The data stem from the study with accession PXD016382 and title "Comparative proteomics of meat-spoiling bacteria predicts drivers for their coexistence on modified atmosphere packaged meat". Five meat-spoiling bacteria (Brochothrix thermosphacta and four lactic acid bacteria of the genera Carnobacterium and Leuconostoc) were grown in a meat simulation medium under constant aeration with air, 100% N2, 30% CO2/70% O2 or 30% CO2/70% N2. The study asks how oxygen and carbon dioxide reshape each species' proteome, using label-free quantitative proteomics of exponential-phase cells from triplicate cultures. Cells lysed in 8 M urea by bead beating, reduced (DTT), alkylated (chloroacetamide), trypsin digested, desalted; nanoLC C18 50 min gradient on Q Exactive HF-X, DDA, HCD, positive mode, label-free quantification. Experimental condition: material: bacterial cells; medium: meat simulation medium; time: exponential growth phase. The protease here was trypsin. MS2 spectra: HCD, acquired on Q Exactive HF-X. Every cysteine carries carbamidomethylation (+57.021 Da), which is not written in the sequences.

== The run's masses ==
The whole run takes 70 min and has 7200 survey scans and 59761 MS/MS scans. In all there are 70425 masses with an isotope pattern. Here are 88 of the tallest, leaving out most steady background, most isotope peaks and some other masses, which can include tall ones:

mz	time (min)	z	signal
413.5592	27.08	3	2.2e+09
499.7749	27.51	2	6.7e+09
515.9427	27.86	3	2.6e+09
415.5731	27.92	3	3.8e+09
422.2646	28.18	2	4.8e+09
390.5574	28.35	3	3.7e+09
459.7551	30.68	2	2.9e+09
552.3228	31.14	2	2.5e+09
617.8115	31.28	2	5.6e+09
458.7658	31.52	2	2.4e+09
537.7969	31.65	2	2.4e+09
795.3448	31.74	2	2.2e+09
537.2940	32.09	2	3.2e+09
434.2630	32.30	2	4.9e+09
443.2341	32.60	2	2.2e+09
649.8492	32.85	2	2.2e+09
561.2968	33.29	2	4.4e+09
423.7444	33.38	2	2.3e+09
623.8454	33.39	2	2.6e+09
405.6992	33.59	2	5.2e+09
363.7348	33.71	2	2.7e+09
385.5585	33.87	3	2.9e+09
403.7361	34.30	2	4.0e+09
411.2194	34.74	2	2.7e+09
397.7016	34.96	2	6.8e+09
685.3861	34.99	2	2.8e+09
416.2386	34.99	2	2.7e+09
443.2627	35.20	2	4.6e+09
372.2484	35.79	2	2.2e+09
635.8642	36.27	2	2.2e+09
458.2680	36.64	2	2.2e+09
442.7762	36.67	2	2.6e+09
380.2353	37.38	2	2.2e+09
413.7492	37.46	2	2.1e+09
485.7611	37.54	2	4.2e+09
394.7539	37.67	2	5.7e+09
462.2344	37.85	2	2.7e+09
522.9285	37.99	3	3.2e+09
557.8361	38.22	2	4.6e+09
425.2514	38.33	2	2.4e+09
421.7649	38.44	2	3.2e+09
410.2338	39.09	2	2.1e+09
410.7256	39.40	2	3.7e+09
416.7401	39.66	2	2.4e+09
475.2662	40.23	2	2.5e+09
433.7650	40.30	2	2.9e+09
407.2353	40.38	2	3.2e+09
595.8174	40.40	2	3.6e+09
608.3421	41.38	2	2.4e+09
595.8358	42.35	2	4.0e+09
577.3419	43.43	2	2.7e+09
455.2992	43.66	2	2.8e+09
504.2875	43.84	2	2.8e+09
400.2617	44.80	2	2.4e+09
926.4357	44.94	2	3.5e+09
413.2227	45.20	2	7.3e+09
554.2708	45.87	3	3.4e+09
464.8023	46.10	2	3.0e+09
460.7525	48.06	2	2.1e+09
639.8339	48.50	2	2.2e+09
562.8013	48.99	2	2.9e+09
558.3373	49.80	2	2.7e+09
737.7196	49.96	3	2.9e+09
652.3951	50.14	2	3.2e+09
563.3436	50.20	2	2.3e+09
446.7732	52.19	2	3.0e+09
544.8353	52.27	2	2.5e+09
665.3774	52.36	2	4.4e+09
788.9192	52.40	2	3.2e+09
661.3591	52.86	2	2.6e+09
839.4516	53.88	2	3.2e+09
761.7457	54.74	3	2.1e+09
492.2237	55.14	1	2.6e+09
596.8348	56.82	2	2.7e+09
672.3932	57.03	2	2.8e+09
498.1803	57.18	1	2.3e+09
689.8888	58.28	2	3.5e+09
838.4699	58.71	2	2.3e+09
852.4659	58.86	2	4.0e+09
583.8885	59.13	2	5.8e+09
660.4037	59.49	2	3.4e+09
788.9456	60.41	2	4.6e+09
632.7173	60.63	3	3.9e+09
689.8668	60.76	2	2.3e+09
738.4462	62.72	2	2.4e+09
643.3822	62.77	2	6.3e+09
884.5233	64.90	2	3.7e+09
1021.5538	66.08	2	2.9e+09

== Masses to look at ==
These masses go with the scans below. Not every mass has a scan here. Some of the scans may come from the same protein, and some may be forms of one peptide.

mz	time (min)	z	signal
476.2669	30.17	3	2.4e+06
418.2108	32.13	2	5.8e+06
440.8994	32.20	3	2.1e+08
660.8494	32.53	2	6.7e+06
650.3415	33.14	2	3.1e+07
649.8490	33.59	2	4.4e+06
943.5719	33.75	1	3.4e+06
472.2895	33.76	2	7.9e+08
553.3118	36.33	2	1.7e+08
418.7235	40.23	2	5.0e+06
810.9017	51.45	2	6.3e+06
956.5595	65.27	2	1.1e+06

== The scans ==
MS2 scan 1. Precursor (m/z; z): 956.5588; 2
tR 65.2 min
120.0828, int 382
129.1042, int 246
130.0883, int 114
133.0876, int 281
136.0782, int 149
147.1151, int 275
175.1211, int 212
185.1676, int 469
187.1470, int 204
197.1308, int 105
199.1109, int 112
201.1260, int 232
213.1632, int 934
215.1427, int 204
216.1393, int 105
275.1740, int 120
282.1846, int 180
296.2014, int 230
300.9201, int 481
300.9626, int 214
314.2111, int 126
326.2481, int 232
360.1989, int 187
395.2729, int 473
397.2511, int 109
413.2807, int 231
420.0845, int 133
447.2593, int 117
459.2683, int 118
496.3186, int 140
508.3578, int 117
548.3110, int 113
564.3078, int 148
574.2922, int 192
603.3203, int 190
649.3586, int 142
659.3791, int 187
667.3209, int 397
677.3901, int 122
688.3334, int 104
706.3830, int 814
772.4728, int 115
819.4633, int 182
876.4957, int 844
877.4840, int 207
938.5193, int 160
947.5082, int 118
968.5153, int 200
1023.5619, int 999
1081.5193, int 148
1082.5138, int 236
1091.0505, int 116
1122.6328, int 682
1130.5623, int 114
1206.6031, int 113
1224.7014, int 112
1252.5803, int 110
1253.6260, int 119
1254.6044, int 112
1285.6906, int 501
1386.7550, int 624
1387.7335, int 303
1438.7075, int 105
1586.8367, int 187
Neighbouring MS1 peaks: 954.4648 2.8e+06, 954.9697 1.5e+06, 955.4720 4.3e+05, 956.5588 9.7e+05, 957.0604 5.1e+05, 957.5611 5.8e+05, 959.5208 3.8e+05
Fragment matches:
147.1151	y1
275.1740	y2
447.2593	y4
548.3110	y5
649.3586	y6
706.3830	y7
819.4633	y8
876.4957	y9
1023.5619	y10
1122.6328	y11
1285.6906	y12
1386.7550	y13
1586.8367	y15
213.1632	b2
326.2481	b3
413.2807	b4
129.1042	y1-H2O
130.0883	y1-NH3
395.2729	b4-H2O
508.3578	b5-H2O
772.4728	b7-H2O
185.1676	a2
187.1470	int LT-CO
197.1308	int LT-H2O
201.1260	int IS
215.1427	int LT
296.2014	int ISL-H2O
314.2111	int ISL
120.0828	imm. F
136.0782	imm. Y
What it could be:
- IVISLTYVFGIGTTTAQK: 0.99
From: Small ribosomal subunit protein uS13 (rpsM, A0A1D2JVK1)

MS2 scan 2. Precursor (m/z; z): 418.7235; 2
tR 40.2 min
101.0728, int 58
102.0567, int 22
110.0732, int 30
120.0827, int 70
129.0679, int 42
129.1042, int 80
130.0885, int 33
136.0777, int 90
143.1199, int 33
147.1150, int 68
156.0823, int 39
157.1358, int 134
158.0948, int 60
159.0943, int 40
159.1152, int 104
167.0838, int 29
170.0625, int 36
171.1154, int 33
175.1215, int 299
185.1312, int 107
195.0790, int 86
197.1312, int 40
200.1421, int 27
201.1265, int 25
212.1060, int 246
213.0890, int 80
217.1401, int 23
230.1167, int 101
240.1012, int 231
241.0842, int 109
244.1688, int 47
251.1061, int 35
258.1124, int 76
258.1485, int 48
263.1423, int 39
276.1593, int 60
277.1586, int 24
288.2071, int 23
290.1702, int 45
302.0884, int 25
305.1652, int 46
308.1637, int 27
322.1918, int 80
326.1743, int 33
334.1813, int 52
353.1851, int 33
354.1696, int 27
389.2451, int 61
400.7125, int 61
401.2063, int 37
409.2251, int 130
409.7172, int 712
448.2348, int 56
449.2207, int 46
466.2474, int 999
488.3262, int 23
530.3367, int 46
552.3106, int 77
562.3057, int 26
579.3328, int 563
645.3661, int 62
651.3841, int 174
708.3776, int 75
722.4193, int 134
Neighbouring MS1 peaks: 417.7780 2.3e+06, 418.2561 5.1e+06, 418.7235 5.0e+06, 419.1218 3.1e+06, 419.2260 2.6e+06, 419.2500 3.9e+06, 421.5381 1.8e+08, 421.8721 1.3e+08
Fragment matches:
175.1215	y1
322.1918	y2
409.2251	y3
466.2474	y4
579.3328	y5
290.1702	y5++
708.3776	y6
258.1124	b2
158.0948	y1-NH3
305.1652	y2-NH3
448.2348	y4-H2O
449.2207	y4-NH3
562.3057	y5-NH3
240.1012	b2-H2O
241.0842	b2-NH3
353.1851	b3-H2O
354.1696	b3-NH3
101.0728	a1
230.1167	a2
409.7172	precursor-H2O++
143.1199	int IG-CO
171.1154	int IG
258.1485	int IGS
102.0567	imm. E
120.0827	imm. F
What it could be:
- QEIGSFR: 0.99
From: Small ribosomal subunit protein uS13 (rpsM, A0A1D2JVK1)

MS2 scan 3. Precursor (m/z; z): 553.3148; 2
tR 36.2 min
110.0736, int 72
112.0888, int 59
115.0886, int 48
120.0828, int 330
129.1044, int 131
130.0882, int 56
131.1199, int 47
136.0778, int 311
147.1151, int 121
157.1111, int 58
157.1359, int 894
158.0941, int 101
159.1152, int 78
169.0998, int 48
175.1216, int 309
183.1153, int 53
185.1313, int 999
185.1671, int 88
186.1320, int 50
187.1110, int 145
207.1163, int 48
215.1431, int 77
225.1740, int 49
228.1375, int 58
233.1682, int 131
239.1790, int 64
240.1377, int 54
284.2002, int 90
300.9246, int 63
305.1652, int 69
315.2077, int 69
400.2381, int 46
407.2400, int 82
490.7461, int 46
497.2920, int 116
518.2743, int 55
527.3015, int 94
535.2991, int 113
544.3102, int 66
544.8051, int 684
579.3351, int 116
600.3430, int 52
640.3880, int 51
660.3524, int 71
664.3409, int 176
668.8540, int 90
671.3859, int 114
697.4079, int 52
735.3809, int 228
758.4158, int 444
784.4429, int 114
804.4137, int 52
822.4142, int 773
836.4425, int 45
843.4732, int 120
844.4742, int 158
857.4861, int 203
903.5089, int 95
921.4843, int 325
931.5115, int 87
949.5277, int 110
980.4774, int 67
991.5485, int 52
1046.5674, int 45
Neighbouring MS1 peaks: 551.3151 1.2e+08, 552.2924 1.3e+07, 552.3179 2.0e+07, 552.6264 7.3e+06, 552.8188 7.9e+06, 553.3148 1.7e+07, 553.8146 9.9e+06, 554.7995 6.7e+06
Against scan 2, this peptide measures about 269.18 Da heavier. Shared peaks include that scan's y1 and y5. Moved by the same mass: scan 2's b2 to 527.3015 (b4 here).
Fragment matches:
175.1216	y1
579.3351	y5
836.4425	y7
949.5277	y8
527.3015	b4
640.3880	b5
697.4079	b6
784.4429	b7
931.5115	b8
157.1111	y1-H2O
158.0941	y1-NH3
305.1652	y2-NH3
544.3102	precursor-H2O++
544.8051	precursor-NH3++
112.0888	imm. R-NH3
120.0828	imm. F
What it could be:
- RLQEIGSFR: 0.90
From: Small ribosomal subunit protein uS13 (rpsM, A0A1D2JVK1)
Another precursor seems to contribute: ALVSAEQM(+15.99)LK (2+, m/z 553.31): y1 147.1151, b2 185.1313, b3 284.2002, y3 407.2400, y4 535.2991, y5 664.3409, y6 735.3809, y7 822.4142, y8 921.4843

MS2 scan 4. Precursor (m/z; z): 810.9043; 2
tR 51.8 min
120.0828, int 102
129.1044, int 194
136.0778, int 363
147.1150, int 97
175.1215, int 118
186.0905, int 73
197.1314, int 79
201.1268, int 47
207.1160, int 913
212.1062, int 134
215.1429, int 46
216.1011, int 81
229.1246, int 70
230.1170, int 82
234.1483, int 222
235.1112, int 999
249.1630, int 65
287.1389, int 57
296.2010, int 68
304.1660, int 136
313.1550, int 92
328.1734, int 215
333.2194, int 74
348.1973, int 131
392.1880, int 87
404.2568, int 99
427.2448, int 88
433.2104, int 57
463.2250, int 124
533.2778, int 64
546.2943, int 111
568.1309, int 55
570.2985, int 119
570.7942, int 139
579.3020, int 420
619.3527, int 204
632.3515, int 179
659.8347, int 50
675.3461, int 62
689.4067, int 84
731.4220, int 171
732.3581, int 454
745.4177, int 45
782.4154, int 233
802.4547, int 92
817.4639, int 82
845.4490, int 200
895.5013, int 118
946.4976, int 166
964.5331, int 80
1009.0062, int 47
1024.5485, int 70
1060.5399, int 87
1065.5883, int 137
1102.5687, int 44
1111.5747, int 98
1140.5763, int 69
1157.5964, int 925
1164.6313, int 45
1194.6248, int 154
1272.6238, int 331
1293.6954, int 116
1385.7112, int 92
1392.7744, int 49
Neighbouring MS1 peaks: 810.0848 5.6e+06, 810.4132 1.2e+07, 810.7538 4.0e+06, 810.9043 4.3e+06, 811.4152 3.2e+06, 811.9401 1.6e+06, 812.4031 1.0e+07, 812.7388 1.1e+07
Fragment matches:
175.1215	y1
216.1011	b2
120.0828	imm. F
What it could be:
- QSIGNQFIEWADGR: 0.45
- SNDKGMVDVDDLRR with an M+1 precursor: 0.05
Different peptides fit this precursor.
From: Uncharacterized protein (CKN69_10135, A0A7Z8CZ11, Carnobacterium divergens), if the peptide is right

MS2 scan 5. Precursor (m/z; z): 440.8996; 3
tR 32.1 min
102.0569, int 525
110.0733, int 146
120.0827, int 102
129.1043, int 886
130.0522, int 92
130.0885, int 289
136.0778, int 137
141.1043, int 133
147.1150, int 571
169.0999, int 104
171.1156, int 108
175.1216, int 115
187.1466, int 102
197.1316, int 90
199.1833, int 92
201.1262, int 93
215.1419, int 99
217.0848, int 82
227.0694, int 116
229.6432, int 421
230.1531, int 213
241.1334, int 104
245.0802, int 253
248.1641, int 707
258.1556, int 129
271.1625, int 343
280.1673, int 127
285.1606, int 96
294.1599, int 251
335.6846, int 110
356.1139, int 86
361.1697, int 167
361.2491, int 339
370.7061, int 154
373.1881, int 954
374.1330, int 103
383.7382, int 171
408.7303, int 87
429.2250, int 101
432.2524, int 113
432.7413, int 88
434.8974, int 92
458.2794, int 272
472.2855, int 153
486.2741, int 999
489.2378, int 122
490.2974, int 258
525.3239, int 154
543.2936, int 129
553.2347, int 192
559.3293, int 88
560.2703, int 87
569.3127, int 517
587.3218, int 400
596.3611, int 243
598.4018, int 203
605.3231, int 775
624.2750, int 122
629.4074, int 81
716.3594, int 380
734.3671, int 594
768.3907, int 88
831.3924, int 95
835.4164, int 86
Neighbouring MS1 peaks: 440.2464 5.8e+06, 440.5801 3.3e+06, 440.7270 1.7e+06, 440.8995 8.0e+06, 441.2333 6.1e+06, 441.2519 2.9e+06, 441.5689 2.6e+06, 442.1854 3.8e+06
Fragment matches:
147.1150	y1
248.1641	y2
361.2491	y3
490.2974	y4
605.3231	y5
734.3671	y6
835.4164	y7
373.1881	b3
486.2741	b4
587.3218	b5
831.3924	b7
129.1043	y1-H2O
130.0885	y1-NH3
230.1531	y2-H2O
472.2855	y4-H2O
241.1334	b2-NH3
569.3127	b5-H2O
285.1606	b5-H2O++
458.2794	a4
559.3293	a5
434.8974	precursor-H2O+++
187.1466	int LT-CO
197.1316	int LT-H2O
215.1419	int LT
217.0848	int ED-CO
227.0694	int ED-H2O
245.0802	int ED
102.0569	imm. E
What it could be:
- TRDLTEDELTK: 0.99
From: Small ribosomal subunit protein uS13 (rpsM, A0A1D2JVK1)

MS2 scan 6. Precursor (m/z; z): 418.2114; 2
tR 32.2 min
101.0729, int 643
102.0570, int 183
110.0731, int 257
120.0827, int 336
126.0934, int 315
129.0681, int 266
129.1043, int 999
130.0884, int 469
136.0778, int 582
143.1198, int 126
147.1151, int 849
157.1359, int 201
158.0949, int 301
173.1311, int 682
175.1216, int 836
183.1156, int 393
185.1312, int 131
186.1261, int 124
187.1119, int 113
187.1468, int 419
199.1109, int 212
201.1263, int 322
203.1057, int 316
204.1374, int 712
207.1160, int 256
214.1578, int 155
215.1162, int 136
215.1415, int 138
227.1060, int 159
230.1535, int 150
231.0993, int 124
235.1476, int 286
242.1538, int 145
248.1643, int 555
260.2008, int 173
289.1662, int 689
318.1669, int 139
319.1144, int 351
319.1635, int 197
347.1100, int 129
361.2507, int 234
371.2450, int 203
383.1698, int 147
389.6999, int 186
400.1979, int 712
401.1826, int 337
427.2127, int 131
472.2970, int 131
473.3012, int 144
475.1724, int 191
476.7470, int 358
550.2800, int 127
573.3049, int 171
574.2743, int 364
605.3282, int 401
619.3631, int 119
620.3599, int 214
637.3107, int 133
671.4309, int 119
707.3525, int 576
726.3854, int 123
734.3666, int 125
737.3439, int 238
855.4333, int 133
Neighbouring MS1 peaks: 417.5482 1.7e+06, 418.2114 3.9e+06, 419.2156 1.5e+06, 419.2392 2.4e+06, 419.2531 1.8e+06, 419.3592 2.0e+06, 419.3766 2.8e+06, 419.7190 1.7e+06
Relative to scan 5, the neutral mass is about 485.27 Da lighter. Shared peaks include scan 5's y1, y2, y3, y5 and y6.
Fragment matches:
147.1151	y1
248.1643	y2
361.2507	y3
605.3282	y5
734.3666	y6
231.0993	b2
475.1724	b4
129.1043	y1-H2O
130.0884	y1-NH3
230.1535	y2-H2O
203.1057	a2
102.0570	imm. E
What it could be:
- TEDELTK: 0.98
From: Small ribosomal subunit protein uS13 (rpsM, A0A1D2JVK1)

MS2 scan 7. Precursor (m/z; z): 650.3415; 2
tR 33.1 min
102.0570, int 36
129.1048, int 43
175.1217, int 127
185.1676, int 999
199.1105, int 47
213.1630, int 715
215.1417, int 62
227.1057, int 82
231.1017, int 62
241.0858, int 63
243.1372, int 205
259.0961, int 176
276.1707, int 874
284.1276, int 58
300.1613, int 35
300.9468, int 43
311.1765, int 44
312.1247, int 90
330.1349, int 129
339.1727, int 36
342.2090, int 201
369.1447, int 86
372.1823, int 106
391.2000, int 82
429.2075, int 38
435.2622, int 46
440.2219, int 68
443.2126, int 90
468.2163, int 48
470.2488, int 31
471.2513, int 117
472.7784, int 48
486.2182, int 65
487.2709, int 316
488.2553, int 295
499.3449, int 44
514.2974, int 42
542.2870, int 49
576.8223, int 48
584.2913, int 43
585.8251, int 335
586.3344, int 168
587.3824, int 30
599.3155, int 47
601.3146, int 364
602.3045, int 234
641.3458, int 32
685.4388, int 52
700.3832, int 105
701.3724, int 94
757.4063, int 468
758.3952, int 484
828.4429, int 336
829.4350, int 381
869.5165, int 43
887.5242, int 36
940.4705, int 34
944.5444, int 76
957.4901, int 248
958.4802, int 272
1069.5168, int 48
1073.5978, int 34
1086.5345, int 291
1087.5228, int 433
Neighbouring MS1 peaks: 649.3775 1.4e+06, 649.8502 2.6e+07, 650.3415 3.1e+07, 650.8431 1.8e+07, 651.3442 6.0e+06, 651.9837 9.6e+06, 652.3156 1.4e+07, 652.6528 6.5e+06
Fragment matches:
175.1217	y1
276.1707	y2
391.2000	y3
488.2553	y4
602.3045	y5
701.3724	y6
758.3952	y7
829.4350	y8
958.4802	y9
1087.5228	y10
213.1630	b2
342.2090	b3
471.2513	b4
542.2870	b5
599.3155	b6
470.2488	y4-H2O
584.2913	y5-H2O
940.4705	y9-H2O
1069.5168	y10-H2O
185.1676	a2
514.2974	a5
641.3458	precursor-H2O++
311.1765	int VNP
312.1247	int EEA-H2O
330.1349	int EEA
372.1823	int LEE
102.0570	imm. E
What it could be:
- VLEEAGVNPN(+0.98)TR: 0.95
From: Small ribosomal subunit protein uS13 (rpsM, A0A1D2JVK1)

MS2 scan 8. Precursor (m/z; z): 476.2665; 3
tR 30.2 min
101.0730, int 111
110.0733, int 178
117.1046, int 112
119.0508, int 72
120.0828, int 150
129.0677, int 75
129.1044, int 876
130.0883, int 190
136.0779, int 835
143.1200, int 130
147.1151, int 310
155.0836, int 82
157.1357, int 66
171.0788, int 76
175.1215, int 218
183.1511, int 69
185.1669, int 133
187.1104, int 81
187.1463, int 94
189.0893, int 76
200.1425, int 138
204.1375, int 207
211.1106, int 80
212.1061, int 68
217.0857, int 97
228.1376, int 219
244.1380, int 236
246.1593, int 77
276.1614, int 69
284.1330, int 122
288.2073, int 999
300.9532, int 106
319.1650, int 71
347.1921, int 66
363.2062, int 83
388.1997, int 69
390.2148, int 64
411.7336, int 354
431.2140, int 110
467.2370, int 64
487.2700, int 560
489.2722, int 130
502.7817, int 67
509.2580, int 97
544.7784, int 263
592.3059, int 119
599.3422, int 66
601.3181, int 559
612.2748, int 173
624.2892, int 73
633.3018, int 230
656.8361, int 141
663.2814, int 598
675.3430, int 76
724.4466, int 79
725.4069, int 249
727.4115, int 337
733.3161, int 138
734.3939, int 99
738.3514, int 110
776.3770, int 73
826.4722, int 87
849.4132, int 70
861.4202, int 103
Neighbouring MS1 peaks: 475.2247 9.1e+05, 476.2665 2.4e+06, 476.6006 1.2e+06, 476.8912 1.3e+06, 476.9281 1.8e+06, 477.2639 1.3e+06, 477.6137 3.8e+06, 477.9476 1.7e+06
Fragment matches:
175.1215	y1
390.2148	y3
487.2700	y4
244.1380	y4++
601.3181	y5
599.3422	b5
727.4115	b7
826.4722	b8
What it could be:
- KVLEEAGVNPNTR: 0.90
From: Small ribosomal subunit protein uS13 (rpsM, A0A1D2JVK1)

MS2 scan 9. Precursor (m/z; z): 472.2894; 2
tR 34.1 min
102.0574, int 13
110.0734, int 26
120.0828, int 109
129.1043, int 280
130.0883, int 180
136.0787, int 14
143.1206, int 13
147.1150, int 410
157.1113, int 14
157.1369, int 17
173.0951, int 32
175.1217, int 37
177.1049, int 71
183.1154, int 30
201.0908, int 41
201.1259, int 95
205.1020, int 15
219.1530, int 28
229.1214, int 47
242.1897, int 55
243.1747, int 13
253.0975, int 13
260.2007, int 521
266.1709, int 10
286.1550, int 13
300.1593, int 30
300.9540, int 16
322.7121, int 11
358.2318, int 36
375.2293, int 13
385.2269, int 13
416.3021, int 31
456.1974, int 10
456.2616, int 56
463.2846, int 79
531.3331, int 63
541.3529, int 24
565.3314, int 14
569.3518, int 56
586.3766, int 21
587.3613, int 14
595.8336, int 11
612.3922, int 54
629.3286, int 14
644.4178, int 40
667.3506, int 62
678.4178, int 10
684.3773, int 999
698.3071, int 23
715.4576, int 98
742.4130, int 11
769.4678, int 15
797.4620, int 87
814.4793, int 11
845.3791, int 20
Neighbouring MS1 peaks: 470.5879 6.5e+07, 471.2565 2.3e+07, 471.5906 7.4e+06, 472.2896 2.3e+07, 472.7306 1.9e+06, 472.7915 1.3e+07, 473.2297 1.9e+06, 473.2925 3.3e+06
Fragment matches:
147.1150	y1
260.2007	y2
375.2293	y3
286.1550	b2
385.2269	b3
456.2616	b4
569.3518	b5
684.3773	b6
797.4620	b7
129.1043	y1-H2O
130.0883	y1-NH3
242.1897	y2-H2O
243.1747	y2-NH3
667.3506	b6-NH3
541.3529	a5
769.4678	a7
463.2846	precursor-H2O++
201.1259	int EV-CO
229.1214	int EV
300.1593	int EVA
102.0574	imm. E
What it could be:
- REVALDIK: 0.99
From: Small ribosomal subunit protein uS13 (rpsM, A0A1D2JVK1)

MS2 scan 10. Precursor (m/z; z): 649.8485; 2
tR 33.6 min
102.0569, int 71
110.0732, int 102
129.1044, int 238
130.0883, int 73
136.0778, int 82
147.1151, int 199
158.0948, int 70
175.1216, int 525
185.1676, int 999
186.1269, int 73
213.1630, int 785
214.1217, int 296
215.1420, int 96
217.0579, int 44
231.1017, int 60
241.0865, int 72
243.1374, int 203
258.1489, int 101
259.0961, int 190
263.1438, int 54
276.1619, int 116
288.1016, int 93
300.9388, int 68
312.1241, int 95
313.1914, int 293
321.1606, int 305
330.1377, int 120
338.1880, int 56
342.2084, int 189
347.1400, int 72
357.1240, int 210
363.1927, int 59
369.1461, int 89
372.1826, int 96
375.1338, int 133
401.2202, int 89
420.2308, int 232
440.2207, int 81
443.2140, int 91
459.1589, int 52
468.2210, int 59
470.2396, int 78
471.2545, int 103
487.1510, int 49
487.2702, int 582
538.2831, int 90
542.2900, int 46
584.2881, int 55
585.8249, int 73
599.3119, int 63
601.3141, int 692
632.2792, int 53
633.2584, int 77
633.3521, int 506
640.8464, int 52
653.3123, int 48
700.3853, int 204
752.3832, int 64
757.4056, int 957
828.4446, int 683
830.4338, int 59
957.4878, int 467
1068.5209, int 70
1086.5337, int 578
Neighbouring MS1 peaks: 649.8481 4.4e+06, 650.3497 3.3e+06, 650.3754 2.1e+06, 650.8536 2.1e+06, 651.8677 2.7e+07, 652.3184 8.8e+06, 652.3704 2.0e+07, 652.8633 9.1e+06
Relative to scan 7, this peptide measures about 0.99 Da lighter. The peaks in common include scan 7's b2, b3, b4, b5, b6 and y1. Shifted by that mass: that scan's y4 to 487.2702, y5 to 601.3141, y6 to 700.3853, y7 to 757.4056, y8 to 828.4446.
Fragment matches:
175.1216	y1
487.2702	y4
601.3141	y5
700.3853	y6
757.4056	y7
828.4446	y8
957.4878	y9
1086.5337	y10
213.1630	b2
342.2084	b3
471.2545	b4
542.2900	b5
599.3119	b6
158.0948	y1-NH3
470.2396	y4-NH3
584.2881	y5-NH3
1068.5209	y10-H2O
185.1676	a2
640.8464	precursor-H2O++
186.1269	int VN-CO
214.1217	int VN
215.1420	int LE-CO
231.1017	int EE-CO
241.0865	int EE-H2O
243.1374	int LE
259.0961	int EE
372.1826	int LEE
102.0569	imm. E
What it could be:
- VLEEAGVNPNTR: 0.99
From: Small ribosomal subunit protein uS13 (rpsM, A0A1D2JVK1)

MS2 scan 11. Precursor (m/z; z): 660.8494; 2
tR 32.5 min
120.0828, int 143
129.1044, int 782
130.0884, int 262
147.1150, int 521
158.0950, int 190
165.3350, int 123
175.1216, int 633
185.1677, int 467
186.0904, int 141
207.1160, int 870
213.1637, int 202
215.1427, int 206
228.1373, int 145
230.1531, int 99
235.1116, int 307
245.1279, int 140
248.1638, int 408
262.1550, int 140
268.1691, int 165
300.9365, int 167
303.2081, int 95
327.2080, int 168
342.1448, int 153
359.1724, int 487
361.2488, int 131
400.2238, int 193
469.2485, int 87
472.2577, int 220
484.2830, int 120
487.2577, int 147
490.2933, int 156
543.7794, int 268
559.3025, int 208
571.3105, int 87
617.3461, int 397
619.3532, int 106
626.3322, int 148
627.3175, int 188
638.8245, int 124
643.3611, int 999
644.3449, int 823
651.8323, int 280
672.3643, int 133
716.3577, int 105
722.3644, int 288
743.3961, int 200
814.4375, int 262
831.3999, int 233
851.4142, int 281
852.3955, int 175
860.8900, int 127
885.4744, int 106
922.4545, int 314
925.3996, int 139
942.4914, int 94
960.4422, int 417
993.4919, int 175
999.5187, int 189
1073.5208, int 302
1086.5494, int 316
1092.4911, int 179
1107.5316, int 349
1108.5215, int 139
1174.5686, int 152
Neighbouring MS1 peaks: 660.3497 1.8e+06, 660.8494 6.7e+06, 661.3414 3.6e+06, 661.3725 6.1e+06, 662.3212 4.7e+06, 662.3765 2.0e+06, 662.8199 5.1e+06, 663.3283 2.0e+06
The same neutral mass as scan 5, at another charge and at about the same time. Recurring here: scan 5's b7, y1, y2, y3 and y4.
Fragment matches:
147.1150	y1
248.1638	y2
361.2488	y3
490.2933	y4
716.3577	b6
831.3999	b7
960.4422	b8
1073.5208	b9
1174.5686	b10
129.1044	y1-H2O
130.0884	y1-NH3
230.1531	y2-H2O
359.1724	y6-NH3++
469.2485	b4-NH3
651.8323	precursor-H2O++
What it could be:
- TRDLTEDELTK: 0.90
From: Small ribosomal subunit protein uS13 (rpsM, A0A1D2JVK1)
Another precursor seems to contribute: SFSGGAAATHMGVK (2+, m/z 660.83): b2 235.1116, y3 303.2081, y5 571.3105, y7 743.3961, y8 814.4375, y9 885.4744, y10 942.4914, y11 999.5187, y12 1086.5494

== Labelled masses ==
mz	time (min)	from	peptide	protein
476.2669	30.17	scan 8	KVLEEAGVNPNTR	rpsM
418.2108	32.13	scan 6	TEDELTK	rpsM
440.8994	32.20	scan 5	TRDLTEDELTK	rpsM
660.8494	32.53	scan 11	TRDLTEDELTK	rpsM
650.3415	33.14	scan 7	VLEEAGVNPN(+0.98)TR	rpsM
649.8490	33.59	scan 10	VLEEAGVNPNTR	rpsM
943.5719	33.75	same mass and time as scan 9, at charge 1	REVALDIK	rpsM
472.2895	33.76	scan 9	REVALDIK	rpsM
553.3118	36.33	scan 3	RLQEIGSFR	rpsM
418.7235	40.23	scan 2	QEIGSFR	rpsM
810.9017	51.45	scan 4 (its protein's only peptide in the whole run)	QSIGNQFIEWADGR (only a guess)	Uncharacterized protein (A0A7Z8CZ11), if the peptide is right (rests on one peptide)
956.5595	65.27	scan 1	IVISLTYVFGIGTTTAQK	rpsM

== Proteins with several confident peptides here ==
- Scans 1, 2, 3, 5, 6, 7, 8, 9, 10 and 11: 8 peptides of Small ribosomal subunit protein uS13 (rpsM, A0A1D2JVK1). These scans cover residues 15-55 and 71-87 of its 121 residues.